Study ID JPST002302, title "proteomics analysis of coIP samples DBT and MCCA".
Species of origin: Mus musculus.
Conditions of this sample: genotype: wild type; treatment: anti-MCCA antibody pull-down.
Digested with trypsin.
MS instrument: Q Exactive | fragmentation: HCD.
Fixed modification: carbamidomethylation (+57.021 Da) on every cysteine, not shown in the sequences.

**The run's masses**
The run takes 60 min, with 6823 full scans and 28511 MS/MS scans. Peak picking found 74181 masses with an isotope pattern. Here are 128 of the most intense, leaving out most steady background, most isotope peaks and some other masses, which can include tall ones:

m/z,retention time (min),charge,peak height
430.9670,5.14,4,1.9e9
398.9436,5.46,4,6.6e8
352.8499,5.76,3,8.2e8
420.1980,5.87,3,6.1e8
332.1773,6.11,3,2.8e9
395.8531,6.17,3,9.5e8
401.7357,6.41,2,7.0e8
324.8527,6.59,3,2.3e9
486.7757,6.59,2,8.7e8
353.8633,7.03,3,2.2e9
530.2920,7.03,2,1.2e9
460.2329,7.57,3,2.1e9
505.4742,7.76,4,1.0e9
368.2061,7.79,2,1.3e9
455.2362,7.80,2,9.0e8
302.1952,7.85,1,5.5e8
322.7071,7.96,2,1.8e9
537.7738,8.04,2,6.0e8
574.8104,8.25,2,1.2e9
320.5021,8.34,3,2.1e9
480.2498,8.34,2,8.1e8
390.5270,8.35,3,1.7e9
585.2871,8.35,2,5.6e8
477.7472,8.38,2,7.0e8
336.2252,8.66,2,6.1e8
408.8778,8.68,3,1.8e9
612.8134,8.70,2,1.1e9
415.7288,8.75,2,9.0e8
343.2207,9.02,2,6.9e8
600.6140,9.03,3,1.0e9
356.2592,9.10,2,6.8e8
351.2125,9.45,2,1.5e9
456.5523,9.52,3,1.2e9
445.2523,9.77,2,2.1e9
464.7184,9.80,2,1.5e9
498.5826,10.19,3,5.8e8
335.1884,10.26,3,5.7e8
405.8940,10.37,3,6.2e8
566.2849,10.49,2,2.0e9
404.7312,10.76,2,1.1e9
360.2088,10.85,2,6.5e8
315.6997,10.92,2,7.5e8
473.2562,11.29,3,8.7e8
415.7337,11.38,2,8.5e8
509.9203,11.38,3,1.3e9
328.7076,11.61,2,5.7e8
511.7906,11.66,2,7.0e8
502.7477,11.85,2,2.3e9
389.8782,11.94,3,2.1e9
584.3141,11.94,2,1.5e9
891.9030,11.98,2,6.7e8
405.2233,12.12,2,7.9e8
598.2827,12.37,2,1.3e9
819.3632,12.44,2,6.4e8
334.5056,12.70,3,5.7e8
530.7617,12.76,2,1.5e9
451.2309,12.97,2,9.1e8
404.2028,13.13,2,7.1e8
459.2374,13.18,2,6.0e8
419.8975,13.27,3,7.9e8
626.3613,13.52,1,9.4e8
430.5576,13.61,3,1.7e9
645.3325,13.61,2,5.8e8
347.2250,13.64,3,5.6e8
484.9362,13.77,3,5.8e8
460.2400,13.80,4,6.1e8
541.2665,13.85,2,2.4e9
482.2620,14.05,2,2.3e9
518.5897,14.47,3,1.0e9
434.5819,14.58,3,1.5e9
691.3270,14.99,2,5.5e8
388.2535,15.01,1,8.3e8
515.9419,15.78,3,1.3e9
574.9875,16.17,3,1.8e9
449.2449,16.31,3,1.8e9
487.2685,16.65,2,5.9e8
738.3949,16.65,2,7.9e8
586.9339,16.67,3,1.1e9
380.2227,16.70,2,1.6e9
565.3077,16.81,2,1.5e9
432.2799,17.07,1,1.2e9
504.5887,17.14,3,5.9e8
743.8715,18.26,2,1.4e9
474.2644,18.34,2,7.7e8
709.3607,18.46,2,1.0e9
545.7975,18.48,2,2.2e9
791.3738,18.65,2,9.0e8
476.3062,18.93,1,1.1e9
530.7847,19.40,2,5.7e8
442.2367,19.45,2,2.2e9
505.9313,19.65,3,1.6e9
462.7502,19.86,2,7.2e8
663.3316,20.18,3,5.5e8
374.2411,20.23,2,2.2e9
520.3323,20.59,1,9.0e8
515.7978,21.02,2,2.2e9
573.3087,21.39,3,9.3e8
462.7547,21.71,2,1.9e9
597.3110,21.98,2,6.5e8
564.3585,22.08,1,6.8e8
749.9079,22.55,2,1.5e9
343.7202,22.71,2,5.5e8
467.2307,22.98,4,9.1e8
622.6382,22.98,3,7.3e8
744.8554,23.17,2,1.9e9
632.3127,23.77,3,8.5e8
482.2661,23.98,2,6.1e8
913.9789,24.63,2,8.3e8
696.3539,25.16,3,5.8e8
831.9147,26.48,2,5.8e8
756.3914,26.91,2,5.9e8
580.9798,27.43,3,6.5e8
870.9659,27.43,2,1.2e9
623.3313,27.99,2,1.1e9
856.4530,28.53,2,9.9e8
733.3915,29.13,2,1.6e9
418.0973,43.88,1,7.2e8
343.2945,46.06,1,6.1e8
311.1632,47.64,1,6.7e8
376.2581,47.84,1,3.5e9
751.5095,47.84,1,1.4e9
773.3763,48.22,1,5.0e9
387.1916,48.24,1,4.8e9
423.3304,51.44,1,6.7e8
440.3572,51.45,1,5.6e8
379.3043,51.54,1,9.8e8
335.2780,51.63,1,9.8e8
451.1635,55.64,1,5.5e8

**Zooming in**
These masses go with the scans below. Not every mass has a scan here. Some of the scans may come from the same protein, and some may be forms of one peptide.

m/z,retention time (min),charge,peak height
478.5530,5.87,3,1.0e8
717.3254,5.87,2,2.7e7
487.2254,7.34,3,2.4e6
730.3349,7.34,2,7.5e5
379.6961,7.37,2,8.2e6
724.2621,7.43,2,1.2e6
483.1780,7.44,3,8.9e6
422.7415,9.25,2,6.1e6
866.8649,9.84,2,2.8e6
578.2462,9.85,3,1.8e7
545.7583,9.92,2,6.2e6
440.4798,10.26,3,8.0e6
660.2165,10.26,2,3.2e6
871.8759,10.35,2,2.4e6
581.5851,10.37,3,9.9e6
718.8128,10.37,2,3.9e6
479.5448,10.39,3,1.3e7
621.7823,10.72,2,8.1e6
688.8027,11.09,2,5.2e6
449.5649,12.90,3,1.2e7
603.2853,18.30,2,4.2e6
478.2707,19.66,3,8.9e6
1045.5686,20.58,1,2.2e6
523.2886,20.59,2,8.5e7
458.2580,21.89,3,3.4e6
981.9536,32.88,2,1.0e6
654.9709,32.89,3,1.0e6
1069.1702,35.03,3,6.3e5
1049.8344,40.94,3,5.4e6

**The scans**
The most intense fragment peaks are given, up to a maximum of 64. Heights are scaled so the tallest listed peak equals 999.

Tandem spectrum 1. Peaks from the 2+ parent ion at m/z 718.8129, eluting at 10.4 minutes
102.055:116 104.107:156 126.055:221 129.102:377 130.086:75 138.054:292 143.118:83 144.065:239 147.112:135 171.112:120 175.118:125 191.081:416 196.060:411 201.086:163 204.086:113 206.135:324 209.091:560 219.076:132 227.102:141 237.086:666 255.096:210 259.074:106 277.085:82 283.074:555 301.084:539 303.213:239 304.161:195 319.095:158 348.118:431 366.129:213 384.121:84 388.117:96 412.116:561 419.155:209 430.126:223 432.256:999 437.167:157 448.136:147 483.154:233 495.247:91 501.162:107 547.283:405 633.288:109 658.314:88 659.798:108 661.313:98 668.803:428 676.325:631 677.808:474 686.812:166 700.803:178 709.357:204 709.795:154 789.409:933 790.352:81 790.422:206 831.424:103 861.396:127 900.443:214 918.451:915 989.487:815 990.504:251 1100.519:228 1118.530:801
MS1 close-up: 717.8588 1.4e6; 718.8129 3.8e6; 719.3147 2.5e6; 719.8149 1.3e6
Fragment ions: 147.112 [y1], 303.213 [y2], 432.256 [y3], 547.283 [y4], 676.325 [y5], 789.409 [y6], 918.451 [y7], 989.487 [y8], 495.247 [y8++], 1118.530 [y9], 633.288 [y10++], 319.095 [b2], 448.136 [b3], 129.102 [y1-H2O], 130.086 [y1-NH3], 658.314 [y5-H2O], 900.443 [y7-H2O], 1100.519 [y9-H2O], 255.096 [b2-CH4SO], 301.084 [b2-H2O], 430.126 [b3-H2O], 501.162 [b4-H2O], 144.065 [a1], 686.812 [p-CH4SO++], 201.086 [int. EA], 259.074 [int. M[+15.9949]E-H2O], 277.085 [int. M[+15.9949]E], 102.055 [E immonium]
First choice: [+42.0106]-EM[+15.9949]EAELEDERK (probable)

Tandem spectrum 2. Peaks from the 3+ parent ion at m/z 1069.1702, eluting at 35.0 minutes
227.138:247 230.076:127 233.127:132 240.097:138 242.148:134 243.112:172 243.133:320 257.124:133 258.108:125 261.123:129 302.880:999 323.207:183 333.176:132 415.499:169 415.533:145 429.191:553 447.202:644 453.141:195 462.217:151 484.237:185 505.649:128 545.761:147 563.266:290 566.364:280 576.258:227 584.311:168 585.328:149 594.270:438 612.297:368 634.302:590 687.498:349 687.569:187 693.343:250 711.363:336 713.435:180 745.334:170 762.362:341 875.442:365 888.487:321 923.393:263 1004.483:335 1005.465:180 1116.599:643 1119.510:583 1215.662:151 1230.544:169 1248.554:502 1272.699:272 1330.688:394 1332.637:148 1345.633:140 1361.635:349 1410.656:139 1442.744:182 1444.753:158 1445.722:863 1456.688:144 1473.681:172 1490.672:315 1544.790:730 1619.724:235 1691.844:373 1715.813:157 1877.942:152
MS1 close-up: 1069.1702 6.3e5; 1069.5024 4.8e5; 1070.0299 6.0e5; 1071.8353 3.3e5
Fragment ions: 333.176 [y3], 462.217 [y4], 563.266 [y5], 634.302 [y6], 762.362 [y7], 875.442 [y8], 1004.483 [y9], 1119.510 [y10], 1248.554 [y11], 1361.635 [y12], 1490.672 [y13], 1619.724 [y14], 227.138 [b2], 484.237 [b4], 612.297 [b5], 711.363 [b6], 1345.633 [b11], 1473.681 [b12], 1715.813 [b14], 745.334 [y7-NH3], 1230.544 [y11-H2O]
First choice: [+42.0106]-ALEQQVEEM[+15.9949]KTQLEELEDELQATEDAK (likely)

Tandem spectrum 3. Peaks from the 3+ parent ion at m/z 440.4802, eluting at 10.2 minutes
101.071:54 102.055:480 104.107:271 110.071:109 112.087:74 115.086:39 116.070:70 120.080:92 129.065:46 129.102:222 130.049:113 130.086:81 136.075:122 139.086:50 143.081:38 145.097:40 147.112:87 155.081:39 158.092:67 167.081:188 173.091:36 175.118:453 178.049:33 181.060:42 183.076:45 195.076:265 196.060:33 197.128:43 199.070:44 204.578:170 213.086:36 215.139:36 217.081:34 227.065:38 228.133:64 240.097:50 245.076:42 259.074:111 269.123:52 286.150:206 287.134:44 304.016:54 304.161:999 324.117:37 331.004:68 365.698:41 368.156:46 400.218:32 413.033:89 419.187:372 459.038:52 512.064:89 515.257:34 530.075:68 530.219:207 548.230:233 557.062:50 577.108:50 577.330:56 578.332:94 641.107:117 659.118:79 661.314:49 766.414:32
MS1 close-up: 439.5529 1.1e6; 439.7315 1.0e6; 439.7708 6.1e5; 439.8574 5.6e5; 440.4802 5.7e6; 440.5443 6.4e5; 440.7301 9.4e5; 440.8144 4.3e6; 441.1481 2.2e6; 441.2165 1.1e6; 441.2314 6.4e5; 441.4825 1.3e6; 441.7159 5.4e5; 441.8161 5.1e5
Fragment ions: 175.118 [y1], 304.161 [y2], 419.187 [y3], 548.230 [y4], 661.314 [y5], 459.038 [b3], 530.075 [b4], 659.118 [b5], 158.092 [y1-NH3], 286.150 [y2-H2O], 287.134 [y2-NH3], 530.219 [y4-H2O], 213.086 [b2-CH4SO], 259.074 [b2-H2O], 512.064 [b4-H2O], 641.107 [b5-H2O], 102.055 [a1], 217.081 [int. ED-CO], 227.065 [int. ED-H2O], 245.076 [int. ED], 112.087 [R-NH3 immonium]
First choice: EM[+15.9949]EAELEDER + an iron(III) ion in place of three protons (+52.911 Da) (site open) (probable)

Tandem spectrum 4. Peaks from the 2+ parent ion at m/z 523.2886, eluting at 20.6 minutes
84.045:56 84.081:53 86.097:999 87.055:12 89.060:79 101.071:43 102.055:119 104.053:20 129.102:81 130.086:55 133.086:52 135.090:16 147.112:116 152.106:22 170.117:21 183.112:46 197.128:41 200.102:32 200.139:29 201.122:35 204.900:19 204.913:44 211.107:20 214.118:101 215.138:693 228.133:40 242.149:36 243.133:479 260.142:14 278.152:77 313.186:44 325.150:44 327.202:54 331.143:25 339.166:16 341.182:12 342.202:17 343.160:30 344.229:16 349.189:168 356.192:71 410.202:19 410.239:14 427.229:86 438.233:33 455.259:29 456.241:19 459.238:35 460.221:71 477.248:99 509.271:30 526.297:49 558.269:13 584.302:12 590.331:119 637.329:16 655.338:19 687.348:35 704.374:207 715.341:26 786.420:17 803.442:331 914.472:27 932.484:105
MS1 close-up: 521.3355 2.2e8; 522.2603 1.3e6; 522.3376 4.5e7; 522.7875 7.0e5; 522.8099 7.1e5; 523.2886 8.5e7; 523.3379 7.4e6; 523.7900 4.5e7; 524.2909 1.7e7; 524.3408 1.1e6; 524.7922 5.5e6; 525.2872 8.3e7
Fragment ions: 147.112 [y1], 278.152 [y2], 349.189 [y3], 477.248 [y4], 590.331 [y5], 704.374 [y6], 803.442 [y7], 932.484 [y8], 243.133 [b2], 342.202 [b3], 456.241 [b4], 129.102 [y1-H2O], 130.086 [y1-NH3], 260.142 [y2-H2O], 459.238 [y4-H2O], 460.221 [y4-NH3], 687.348 [y6-NH3], 786.420 [y7-NH3], 914.472 [y8-H2O], 438.233 [b4-H2O], 215.138 [a2], 200.102 [int. QA], 200.139 [int. NL-CO], 214.118 [int. VN], 228.133 [int. NL], 242.149 [int. LQ], 313.186 [int. LQA], 325.150 [int. EVN-H2O], 327.202 [int. VNL], 331.143 [int. QAM], 343.160 [int. EVN], 356.192 [int. NLQ], 427.229 [int. NLQA], 455.259 [int. VNLQ], 84.045 [E-H2O immonium], 84.081 [K-NH3 immonium], 86.097 [L/I immonium], 87.055 [N immonium], 101.071 [Q immonium], 102.055 [E immonium], 104.053 [M immonium]
First choice: LEVNLQAMK (confident)

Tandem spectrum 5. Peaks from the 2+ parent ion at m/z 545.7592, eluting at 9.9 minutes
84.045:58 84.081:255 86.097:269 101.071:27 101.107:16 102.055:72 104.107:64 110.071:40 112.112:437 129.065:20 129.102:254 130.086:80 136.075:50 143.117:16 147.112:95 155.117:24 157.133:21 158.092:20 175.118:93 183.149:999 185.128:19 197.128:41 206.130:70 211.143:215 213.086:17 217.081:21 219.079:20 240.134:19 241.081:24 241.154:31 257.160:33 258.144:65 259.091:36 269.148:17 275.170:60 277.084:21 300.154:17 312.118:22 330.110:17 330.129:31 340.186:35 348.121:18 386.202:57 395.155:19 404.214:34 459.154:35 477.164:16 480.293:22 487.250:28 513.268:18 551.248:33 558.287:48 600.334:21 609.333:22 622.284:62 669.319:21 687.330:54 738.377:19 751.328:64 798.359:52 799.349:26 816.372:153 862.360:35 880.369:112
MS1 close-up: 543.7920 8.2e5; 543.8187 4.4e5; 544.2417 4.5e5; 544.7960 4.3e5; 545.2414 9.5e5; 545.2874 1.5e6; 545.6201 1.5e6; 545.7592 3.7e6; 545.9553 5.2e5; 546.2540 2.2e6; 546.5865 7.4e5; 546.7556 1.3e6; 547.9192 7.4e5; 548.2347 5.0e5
Fragment ions: 147.112 [y1], 275.170 [y2], 404.214 [y3], 551.248 [y4], 622.284 [y5], 751.328 [y6], 880.369 [y7], 211.143 [b2], 340.186 [b3], 129.102 [y1-H2O], 130.086 [y1-NH3], 257.160 [y2-H2O], 258.144 [y2-NH3], 386.202 [y3-H2O], 487.250 [y4-CH4SO], 558.287 [y5-CH4SO], 687.330 [y6-CH4SO], 816.372 [y7-CH4SO], 862.360 [y7-H2O], 183.149 [a2], 219.079 [int. AM[+15.9949]], 241.081 [int. EE-H2O], 259.091 [int. EE], 277.084 [int. M[+15.9949]E], 312.118 [int. EEA-H2O], 330.110 [int. EAM[+15.9949]-H2O], 330.129 [int. EEA], 348.121 [int. EAM[+15.9949]], 477.164 [int. EEAM[+15.9949]], 84.045 [E-H2O immonium], 84.081 [K-NH3 immonium], 86.097 [L/I immonium], 101.071 [Q immonium], 101.107 [K immonium], 102.055 [E immonium]
First choice: [+26.0157]-ALEEAM[+15.9949]EQK (probable)

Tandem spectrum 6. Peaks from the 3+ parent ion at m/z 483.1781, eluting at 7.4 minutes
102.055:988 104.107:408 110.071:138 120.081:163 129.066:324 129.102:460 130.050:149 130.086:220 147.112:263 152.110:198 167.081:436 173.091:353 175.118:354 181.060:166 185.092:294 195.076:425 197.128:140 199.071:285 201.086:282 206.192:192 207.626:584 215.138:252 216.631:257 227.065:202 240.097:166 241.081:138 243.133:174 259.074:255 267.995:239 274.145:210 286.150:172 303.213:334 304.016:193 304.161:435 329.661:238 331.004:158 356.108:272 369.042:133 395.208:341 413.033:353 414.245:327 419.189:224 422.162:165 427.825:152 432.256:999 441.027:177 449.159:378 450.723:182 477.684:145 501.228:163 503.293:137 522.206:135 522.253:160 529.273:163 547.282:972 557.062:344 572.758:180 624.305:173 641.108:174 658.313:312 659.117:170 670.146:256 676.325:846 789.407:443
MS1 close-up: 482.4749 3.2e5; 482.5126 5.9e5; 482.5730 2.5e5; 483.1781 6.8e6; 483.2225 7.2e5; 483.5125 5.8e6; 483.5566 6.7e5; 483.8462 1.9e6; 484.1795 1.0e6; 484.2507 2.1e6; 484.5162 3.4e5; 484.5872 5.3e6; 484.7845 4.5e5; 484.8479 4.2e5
Compared with scan 3, the neutral mass is about 128.09 Da heavier. Recurring here: scan 3's b5. Shifted by that mass: that scan's y1 to 303.213 (y2 here), y2 to 432.256 (y3 here), y3 to 547.282 (y4 here), y4 to 676.325 (y5 here), y5 to 789.407 (y6 here).
Fragment ions: 147.112 [y1], 303.213 [y2], 152.110 [y2++], 432.256 [y3], 216.631 [y3++], 547.282 [y4], 274.145 [y4++], 676.325 [y5], 789.407 [y6], 395.208 [y6++], 659.117 [b5], 129.102 [y1-H2O], 130.086 [y1-NH3], 414.245 [y3-H2O], 207.626 [y3-H2O++], 529.273 [y4-H2O], 658.313 [y5-H2O], 329.661 [y5-H2O++], 450.723 [y7-H2O++], 259.074 [b2-H2O], 441.027 [b3-H2O], 641.108 [b5-H2O], 102.055 [a1], 173.091 [int. AE-CO], 201.086 [int. AE], 215.138 [int. EL-CO], 243.133 [int. EL], 286.150 [int. ER]
First choice: EM[+15.9949]EAELEDERK with an iron(III) ion in place of three protons (+52.911 Da) (unlocalised) (probable)

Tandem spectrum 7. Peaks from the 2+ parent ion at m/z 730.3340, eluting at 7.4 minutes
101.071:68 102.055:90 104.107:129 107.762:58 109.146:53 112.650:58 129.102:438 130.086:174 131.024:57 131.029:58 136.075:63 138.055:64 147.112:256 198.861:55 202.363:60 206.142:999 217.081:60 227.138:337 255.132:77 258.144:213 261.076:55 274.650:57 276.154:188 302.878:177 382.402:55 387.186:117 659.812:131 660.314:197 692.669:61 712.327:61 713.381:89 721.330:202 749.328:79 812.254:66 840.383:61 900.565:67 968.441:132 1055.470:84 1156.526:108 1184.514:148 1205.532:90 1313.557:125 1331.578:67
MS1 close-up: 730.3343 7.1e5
Fragment ions: 147.112 [y1], 276.154 [y2], 749.328 [y6], 1205.532 [y10], 659.812 [y11++], 255.132 [b2], 840.383 [b7], 968.441 [b8], 1055.470 [b9], 1184.514 [b10], 1313.557 [b11], 129.102 [y1-H2O], 130.086 [y1-NH3], 258.144 [y2-H2O], 387.186 [y3-H2O], 227.138 [a2], 721.330 [p-H2O++], 217.081 [int. SE], 101.071 [Q immonium], 102.055 [E immonium], 660.314 [y11++ 13C]
First choice: [+26.0157]-DLQGRDEQSEEK (probable)

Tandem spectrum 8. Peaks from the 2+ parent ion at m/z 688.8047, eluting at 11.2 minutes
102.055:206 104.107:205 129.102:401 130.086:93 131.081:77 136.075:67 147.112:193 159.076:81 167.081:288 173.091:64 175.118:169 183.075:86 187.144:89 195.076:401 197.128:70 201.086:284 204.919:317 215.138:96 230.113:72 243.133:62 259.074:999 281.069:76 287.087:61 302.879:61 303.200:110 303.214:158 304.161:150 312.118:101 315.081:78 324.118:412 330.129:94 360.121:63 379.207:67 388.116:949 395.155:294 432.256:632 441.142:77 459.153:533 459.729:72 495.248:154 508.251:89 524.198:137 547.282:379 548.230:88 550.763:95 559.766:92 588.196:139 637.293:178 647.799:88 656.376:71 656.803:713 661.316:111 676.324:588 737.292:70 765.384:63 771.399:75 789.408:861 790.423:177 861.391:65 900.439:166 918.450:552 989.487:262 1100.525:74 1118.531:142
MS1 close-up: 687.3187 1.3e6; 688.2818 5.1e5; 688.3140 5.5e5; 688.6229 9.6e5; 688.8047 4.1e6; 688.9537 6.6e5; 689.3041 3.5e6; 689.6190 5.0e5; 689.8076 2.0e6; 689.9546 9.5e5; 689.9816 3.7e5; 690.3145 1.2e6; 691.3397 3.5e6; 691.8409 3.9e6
Fragment ions: none
First choice: no reliable match

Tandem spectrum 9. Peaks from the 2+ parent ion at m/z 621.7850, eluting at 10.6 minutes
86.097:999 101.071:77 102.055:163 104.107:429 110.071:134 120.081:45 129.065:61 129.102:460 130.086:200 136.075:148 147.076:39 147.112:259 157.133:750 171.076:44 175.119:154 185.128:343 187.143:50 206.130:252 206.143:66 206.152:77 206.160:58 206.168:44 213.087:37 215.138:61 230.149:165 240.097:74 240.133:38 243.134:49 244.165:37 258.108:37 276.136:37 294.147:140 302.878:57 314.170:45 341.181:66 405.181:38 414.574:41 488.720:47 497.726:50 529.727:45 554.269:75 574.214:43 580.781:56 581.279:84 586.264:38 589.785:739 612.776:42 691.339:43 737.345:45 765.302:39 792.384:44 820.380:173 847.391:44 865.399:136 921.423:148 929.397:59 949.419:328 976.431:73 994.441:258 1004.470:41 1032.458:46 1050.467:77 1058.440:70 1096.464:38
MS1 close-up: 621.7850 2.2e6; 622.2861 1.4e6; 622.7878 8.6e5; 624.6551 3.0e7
Fragment ions: 147.112 [y1], 294.147 [y2], 574.214 [y4], 929.397 [y7], 1058.440 [y8], 529.727 [y8++], 586.264 [y9++], 185.128 [b2], 314.170 [b3], 949.419 [b8], 1096.464 [b9], 129.102 [y1-H2O], 130.086 [y1-NH3], 230.149 [y2-CH4SO], 276.136 [y2-H2O], 737.345 [y6-CH4SO], 865.399 [y7-CH4SO], 994.441 [y8-CH4SO], 497.726 [y8-CH4SO++], 554.269 [y9-CH4SO++], 1032.458 [b9-CH4SO], 157.133 [a2], 921.423 [a8], 589.785 [p-CH4SO++], 612.776 [p-H2O++], 86.097 [L/I immonium], 101.071 [Q immonium], 102.055 [E immonium]
First choice: ALEQQVEEM[+15.9949]K and a sodium ion in place of a proton (+21.982 Da), position not fixed by the fragments (probable)

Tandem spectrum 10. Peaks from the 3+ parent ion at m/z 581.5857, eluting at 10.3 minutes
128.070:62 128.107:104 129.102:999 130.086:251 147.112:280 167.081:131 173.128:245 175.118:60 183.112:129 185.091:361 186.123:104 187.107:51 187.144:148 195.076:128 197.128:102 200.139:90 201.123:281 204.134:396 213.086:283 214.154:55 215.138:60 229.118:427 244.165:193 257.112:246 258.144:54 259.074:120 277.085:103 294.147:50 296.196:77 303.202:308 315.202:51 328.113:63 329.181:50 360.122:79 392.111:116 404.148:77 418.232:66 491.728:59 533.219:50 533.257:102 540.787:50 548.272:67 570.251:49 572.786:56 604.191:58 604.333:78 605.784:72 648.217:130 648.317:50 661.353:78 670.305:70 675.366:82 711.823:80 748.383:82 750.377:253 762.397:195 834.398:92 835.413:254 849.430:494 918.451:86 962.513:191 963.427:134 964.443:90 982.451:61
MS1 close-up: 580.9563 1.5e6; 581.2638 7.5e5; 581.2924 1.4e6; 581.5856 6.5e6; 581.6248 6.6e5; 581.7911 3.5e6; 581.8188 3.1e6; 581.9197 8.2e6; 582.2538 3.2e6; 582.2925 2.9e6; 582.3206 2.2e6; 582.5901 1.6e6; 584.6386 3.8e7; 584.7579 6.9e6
Fragment ions: 147.112 [y1], 204.134 [y2], 303.202 [y3], 418.232 [y4], 533.257 [y5], 661.353 [y6], 748.383 [y7], 835.413 [y8], 982.451 [y9], 491.728 [y9++], 548.272 [y10++], 605.784 [y11++], 670.305 [y12++], 404.148 [b3], 648.217 [b5], 129.102 [y1-H2O], 130.086 [y1-NH3], 186.123 [y2-H2O], 187.107 [y2-NH3], 918.451 [y9-CH4SO], 964.443 [y9-H2O]
First choice: [+42.0106]-TEMEDLM[+15.9949]SSKDDVGK (probable)

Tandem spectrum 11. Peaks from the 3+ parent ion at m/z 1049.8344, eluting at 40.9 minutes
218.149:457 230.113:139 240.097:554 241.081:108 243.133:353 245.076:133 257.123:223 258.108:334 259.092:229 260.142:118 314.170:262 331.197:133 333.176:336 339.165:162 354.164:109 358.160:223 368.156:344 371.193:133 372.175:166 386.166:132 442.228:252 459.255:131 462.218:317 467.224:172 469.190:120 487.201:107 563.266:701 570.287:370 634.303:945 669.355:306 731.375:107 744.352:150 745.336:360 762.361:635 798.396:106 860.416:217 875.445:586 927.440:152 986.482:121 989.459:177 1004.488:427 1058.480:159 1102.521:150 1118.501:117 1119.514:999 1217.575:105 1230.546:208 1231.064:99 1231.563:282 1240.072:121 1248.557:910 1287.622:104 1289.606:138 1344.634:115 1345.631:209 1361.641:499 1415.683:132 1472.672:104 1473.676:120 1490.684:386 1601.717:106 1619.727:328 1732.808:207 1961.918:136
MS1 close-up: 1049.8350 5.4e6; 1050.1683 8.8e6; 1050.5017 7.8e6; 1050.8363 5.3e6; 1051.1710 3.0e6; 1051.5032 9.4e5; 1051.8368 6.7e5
Fragment ions: 218.149 [y2], 333.176 [y3], 462.218 [y4], 563.266 [y5], 634.303 [y6], 762.361 [y7], 875.445 [y8], 1004.488 [y9], 1119.514 [y10], 1248.557 [y11], 1361.641 [y12], 1490.684 [y13], 1619.727 [y14], 1732.808 [y15], 1961.918 [y17], 1240.072 [y21++], 1289.606 [y22++], 314.170 [b3], 442.228 [b4], 570.287 [b5], 669.355 [b6], 798.396 [b7], 927.440 [b8], 1058.480 [b9], 1287.622 [b11], 1415.683 [b12], 744.352 [y7-H2O], 745.336 [y7-NH3], 986.482 [y9-H2O], 1230.546 [y11-H2O], 1472.672 [y13-H2O], 1601.717 [y14-H2O], 1102.521 [y19-NH3++], 1231.064 [y21-H2O++], 1231.563 [y21-NH3++], 230.113 [int. TQ], 240.097 [int. EQ-H2O], 241.081 [int. EE-H2O], 243.133 [int. LE], 245.076 [int. ED], 257.123 [int. QQ], 258.108 [int. EQ], 259.092 [int. EE], 260.142 [int. MK], 354.164 [int. LEE-H2O], 358.160 [int. VEE], 368.156 [int. EQQ-H2O], 371.193 [int. LEQ], 372.175 [int. LEE], 386.166 [int. EQQ], 487.201 [int. ELED], 1473.676 [y13-H2O 13C]
First choice: ALEQQVEEMKTQLEELEDELQATEDAK (confident)

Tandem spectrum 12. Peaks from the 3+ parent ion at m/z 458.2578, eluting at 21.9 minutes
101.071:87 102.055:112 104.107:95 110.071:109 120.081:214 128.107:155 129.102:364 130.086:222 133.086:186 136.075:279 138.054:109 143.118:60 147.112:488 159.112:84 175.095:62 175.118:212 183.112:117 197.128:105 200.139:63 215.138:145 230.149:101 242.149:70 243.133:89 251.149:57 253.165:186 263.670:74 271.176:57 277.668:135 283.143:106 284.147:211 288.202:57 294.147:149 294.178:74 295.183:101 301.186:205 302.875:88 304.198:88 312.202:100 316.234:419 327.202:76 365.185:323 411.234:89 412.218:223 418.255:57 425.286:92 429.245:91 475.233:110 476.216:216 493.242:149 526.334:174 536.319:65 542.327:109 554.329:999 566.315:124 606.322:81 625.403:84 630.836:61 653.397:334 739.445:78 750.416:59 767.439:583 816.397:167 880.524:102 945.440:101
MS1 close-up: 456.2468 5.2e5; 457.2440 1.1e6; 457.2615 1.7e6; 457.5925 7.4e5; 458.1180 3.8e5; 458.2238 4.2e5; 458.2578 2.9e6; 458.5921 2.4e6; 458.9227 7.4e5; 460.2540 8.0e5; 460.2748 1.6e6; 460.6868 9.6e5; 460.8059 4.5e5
Fragment ions: 147.112 [y1], 294.147 [y2], 365.185 [y3], 493.242 [y4], 606.322 [y5], 312.202 [b2], 425.286 [b3], 554.329 [b4], 277.668 [b4++], 653.397 [b5], 327.202 [b5++], 767.439 [b6], 880.524 [b7], 129.102 [y1-H2O], 130.086 [y1-NH3], 230.149 [y2-CH4SO], 301.186 [y3-CH4SO], 429.245 [y4-CH4SO], 475.233 [y4-H2O], 476.216 [y4-NH3], 542.327 [y5-CH4SO], 536.319 [b4-H2O], 750.416 [b6-NH3], 128.107 [a1], 526.334 [a4], 625.403 [a5], 739.445 [a6], 215.138 [int. LE-CO], 242.149 [int. LQ], 243.133 [int. LE], 101.071 [Q immonium], 102.055 [E immonium]
First choice: [+42.0106]-LRLEVNLQAM[+15.9949]K (probable)

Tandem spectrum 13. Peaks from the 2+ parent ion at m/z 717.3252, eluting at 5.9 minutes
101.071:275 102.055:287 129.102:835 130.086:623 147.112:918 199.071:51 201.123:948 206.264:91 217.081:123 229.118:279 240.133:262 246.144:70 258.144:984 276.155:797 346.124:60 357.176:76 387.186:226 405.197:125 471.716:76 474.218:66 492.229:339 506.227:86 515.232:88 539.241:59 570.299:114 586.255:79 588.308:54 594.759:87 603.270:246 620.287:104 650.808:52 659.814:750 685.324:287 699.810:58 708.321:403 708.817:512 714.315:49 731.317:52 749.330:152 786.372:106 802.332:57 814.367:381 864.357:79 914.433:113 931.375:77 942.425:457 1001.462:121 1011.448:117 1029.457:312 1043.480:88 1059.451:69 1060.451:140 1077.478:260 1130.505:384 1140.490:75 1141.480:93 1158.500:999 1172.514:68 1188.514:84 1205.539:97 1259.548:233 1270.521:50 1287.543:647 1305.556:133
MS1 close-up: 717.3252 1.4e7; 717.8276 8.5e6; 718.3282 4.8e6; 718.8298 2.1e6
Against scan 7, this peptide measures about 26.02 Da lighter. Recurring here: scan 7's y1, y2, y6, y10 and y11++. Shifted by that mass: scan 7's b2 to 229.118, b7 to 814.367, b8 to 942.425, b9 to 1029.457, b10 to 1158.500.
Fragment ions: 147.112 [y1], 276.155 [y2], 405.197 [y3], 492.229 [y4], 620.287 [y5], 749.330 [y6], 864.357 [y7], 1077.478 [y9], 539.241 [y9++], 1205.539 [y10], 603.270 [y10++], 659.814 [y11++], 229.118 [b2], 357.176 [b3], 570.299 [b5], 685.324 [b6], 814.367 [b7], 942.425 [b8], 471.716 [b8++], 1029.457 [b9], 515.232 [b9++], 1158.500 [b10], 1287.543 [b11], 129.102 [y1-H2O], 130.086 [y1-NH3], 258.144 [y2-H2O], 387.186 [y3-H2O], 474.218 [y4-H2O], 731.317 [y6-H2O], 1060.451 [y9-NH3], 1188.514 [y10-NH3], 594.759 [y10-NH3++], 650.808 [y11-H2O++], 1011.448 [b9-H2O], 506.227 [b9-H2O++], 1140.490 [b10-H2O], 1141.480 [b10-NH3], 1270.521 [b11-NH3], 201.123 [a2], 786.372 [a7], 914.433 [a8], 1001.462 [a9], 1130.505 [a10], 1259.548 [a11], 708.321 [p-H2O++], 708.817 [p-NH3++], 199.071 [int. SE-H2O], 217.081 [int. SE], 346.124 [int. SEE], 101.071 [Q immonium], 102.055 [E immonium]
First choice: DLQGRDEQSEEK (confident)

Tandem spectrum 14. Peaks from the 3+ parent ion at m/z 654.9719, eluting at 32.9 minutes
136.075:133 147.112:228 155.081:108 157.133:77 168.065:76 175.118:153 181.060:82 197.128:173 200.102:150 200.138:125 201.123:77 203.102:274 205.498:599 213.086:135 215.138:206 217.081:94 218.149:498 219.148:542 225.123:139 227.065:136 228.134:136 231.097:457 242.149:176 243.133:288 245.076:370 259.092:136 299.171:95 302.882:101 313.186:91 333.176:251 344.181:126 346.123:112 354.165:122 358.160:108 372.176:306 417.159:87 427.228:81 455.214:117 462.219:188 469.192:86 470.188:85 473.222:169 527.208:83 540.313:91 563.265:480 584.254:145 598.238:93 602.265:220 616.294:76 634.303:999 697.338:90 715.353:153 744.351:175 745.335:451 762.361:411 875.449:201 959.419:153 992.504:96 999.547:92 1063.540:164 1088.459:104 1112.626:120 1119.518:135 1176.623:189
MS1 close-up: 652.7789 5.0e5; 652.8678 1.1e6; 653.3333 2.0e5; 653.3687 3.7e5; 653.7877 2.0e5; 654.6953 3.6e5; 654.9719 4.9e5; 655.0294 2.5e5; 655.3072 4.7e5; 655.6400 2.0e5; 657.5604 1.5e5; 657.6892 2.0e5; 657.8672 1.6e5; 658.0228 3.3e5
Compared with scan 11, the neutral mass is about 1184.59 Da lighter. The peaks in common include scan 11's y2, y3, y4, y5, y6, y7, y8 and y10. Moved by the same mass: that scan's b12 to 231.097 (b2 here).
Fragment ions: 147.112 [y1], 218.149 [y2], 333.176 [y3], 462.219 [y4], 563.265 [y5], 634.303 [y6], 762.361 [y7], 875.449 [y8], 1119.518 [y10], 231.097 [b2], 344.181 [b3], 473.222 [b4], 602.265 [b5], 715.353 [b6], 959.419 [b8], 1088.459 [b9], 200.138 [y2-H2O], 201.123 [y2-NH3], 616.294 [y6-H2O], 744.351 [y7-H2O], 745.335 [y7-NH3], 213.086 [b2-H2O], 455.214 [b4-H2O], 584.254 [b5-H2O], 697.338 [b6-H2O], 203.102 [a2], 200.102 [int. QA], 215.138 [int. Q[+0.9840]L-CO], 217.081 [int. ED-CO], 227.065 [int. ED-H2O], 242.149 [int. LQ], 243.133 [int. Q[+0.9840]L], 245.076 [int. ED], 259.092 [int. EE], 313.186 [int. LQA], 346.123 [int. TED], 354.165 [int. Q[+0.9840]LE-H2O], 358.160 [int. LED], 372.176 [int. Q[+0.9840]LE], 417.159 [int. ATED]
First choice: TQ[+0.9840]LEELEDELQATEDAK (confident)

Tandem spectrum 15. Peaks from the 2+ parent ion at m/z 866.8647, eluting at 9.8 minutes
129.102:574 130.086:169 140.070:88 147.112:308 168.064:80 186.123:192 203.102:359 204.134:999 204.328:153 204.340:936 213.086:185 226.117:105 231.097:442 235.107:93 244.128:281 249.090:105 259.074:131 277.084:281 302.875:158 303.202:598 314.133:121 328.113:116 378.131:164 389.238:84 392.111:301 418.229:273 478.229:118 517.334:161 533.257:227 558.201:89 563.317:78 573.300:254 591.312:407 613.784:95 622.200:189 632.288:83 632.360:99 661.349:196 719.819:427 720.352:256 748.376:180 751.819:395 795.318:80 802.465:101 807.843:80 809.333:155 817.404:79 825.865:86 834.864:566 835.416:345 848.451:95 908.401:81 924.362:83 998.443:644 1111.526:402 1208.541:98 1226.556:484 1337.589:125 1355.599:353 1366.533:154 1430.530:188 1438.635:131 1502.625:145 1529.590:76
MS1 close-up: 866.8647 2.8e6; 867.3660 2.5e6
Relative to scan 10, the neutral mass is about 10.02 Da lighter. Recurring here: that scan's y1, y2, y3, y4, y5, y6, y7 and y8.
Fragment ions: 147.112 [y1], 204.134 [y2], 303.202 [y3], 418.229 [y4], 533.257 [y5], 661.349 [y6], 748.376 [y7], 835.416 [y8], 998.443 [y9], 1111.526 [y10], 1226.556 [y11], 613.784 [y11++], 1355.599 [y12], 1502.625 [y13], 751.819 [y13++], 231.097 [b2], 378.131 [b3], 622.200 [b5], 1430.530 [b12], 1529.590 [b13], 129.102 [y1-H2O], 130.086 [y1-NH3], 186.123 [y2-H2O], 817.404 [y8-H2O], 1208.541 [y11-H2O], 1337.589 [y12-H2O], 1438.635 [y13-CH4SO], 719.819 [y13-CH4SO++], 213.086 [b2-H2O], 314.133 [b3-CH4SO], 558.201 [b5-CH4SO], 1366.533 [b12-CH4SO], 203.102 [a2], 834.864 [p-CH4SO++], 244.128 [int. KD], 249.090 [int. EM[+15.9949]-CO], 259.074 [int. EM[+15.9949]-H2O], 277.084 [int. EM[+15.9949]], 392.111 [int. M[+15.9949]ED]
First choice: TEM[+15.9949]EDLM[+31.9898]SSKDDVGK (probable)

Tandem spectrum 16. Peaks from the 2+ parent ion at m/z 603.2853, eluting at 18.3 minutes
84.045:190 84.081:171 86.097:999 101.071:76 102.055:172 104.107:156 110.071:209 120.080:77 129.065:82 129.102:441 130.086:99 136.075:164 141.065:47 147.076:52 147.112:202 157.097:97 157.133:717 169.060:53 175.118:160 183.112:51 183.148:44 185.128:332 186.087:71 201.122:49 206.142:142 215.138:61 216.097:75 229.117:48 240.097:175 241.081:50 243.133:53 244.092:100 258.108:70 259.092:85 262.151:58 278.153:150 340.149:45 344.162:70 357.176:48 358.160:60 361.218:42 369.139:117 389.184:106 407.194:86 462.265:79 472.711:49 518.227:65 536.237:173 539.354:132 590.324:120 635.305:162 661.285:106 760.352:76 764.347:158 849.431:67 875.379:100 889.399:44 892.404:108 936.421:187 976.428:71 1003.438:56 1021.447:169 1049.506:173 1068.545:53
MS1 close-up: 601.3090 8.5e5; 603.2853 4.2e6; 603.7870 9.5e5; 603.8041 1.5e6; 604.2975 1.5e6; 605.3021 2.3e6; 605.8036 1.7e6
Against scan 9, this peptide measures about 37.00 Da lighter. Shared peaks include that scan's b2 and y1. Moved by the same mass: that scan's y7 to 892.404, y8 to 1021.447.
Fragment ions: 147.112 [y1], 278.153 [y2], 407.194 [y3], 536.237 [y4], 635.305 [y5], 764.347 [y6], 892.404 [y7], 1021.447 [y8], 185.128 [b2], 129.102 [y1-H2O], 130.086 [y1-NH3], 389.184 [y3-H2O], 518.227 [y4-H2O], 875.379 [y7-NH3], 1003.438 [y8-H2O], 157.133 [a2], 201.122 [int. Q[+0.9840]V-CO], 215.138 [int. LE-CO], 229.117 [int. Q[+0.9840]V], 240.097 [int. EQ-H2O], 241.081 [int. EE-H2O], 243.133 [int. LE], 258.108 [int. EQ], 259.092 [int. EE], 340.149 [int. Q[+0.9840]VE-H2O], 357.176 [int. QQ[+0.9840]V], 358.160 [int. Q[+0.9840]VE], 84.045 [E-H2O immonium], 84.081 [K-NH3 immonium], 86.097 [L/I immonium], 101.071 [Q immonium], 102.055 [E immonium]
First choice: ALEQQ[+0.9840]VEEMK (confident)

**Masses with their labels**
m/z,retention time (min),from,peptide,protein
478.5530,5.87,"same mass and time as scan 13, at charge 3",DLQGRDEQSEEK,Myh9
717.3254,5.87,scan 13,DLQGRDEQSEEK,Myh9
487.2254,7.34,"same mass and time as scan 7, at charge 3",[+26.0157]-DLQGRDEQSEEK,Myh9
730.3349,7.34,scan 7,[+26.0157]-DLQGRDEQSEEK,Myh9
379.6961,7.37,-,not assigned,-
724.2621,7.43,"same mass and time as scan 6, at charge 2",EM[+15.9949]EAELEDERK with an iron(III) ion in place of three protons (+52.911 Da) (unlocalised),Myh9
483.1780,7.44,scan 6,EM[+15.9949]EAELEDERK + an iron(III) ion in place of three protons (+52.911 Da) (site open),Myh9
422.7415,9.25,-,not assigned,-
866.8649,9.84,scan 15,TEM[+15.9949]EDLM[+31.9898]SSKDDVGK,Myh9
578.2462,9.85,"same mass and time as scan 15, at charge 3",TEM[+15.9949]EDLM[+31.9898]SSKDDVGK,Myh9
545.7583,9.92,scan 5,[+26.0157]-ALEEAM[+15.9949]EQK,Myh9
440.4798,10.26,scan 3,"EM[+15.9949]EAELEDER plus an iron(III) ion in place of three protons (+52.911 Da), site not determined",Myh9
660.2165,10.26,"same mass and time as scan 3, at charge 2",EM[+15.9949]EAELEDER + an iron(III) ion in place of three protons (+52.911 Da) (site open),Myh9
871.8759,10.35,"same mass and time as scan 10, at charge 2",[+42.0106]-TEMEDLM[+15.9949]SSKDDVGK,Myh9
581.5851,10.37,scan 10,[+42.0106]-TEMEDLM[+15.9949]SSKDDVGK,Myh9
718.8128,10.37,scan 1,[+42.0106]-EM[+15.9949]EAELEDERK,Myh9
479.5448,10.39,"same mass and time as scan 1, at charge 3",[+42.0106]-EM[+15.9949]EAELEDERK,Myh9
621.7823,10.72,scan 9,"ALEQQVEEM[+15.9949]K plus a sodium ion in place of a proton (+21.982 Da), site not determined",Myh9
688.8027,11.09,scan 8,not assigned,-
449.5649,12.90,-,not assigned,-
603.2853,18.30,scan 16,ALEQQ[+0.9840]VEEMK,Myh9
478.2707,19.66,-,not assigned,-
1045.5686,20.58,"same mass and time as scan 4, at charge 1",LEVNLQAMK,Myh9
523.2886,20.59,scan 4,LEVNLQAMK,Myh9
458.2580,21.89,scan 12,[+42.0106]-LRLEVNLQAM[+15.9949]K,Myh9
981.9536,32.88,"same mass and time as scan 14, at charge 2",TQ[+0.9840]LEELEDELQATEDAK,Myh9 (or a close relative)
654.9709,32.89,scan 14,TQ[+0.9840]LEELEDELQATEDAK,Myh9 (or a close relative)
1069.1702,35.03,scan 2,[+42.0106]-ALEQQVEEM[+15.9949]KTQLEELEDELQATEDAK (uncertain),"Myh9, if the peptide is right"
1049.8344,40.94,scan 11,ALEQQVEEMKTQLEELEDELQATEDAK,Myh9

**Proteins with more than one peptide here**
- Scans 1, 3, 4, 5, 6, 7, 9, 10, 11, 12, 13, 14, 15 and 16: 10 peptides of Myosin-9 (Myh9, Q8VDD5). These scans cover residues 1484-1492, 1504-1518, 1529-1566, 1572-1583 and 1593-1603 of its 1960 residues. 1 of the peptides could also come from a close relative. Scan 2 may belong here too.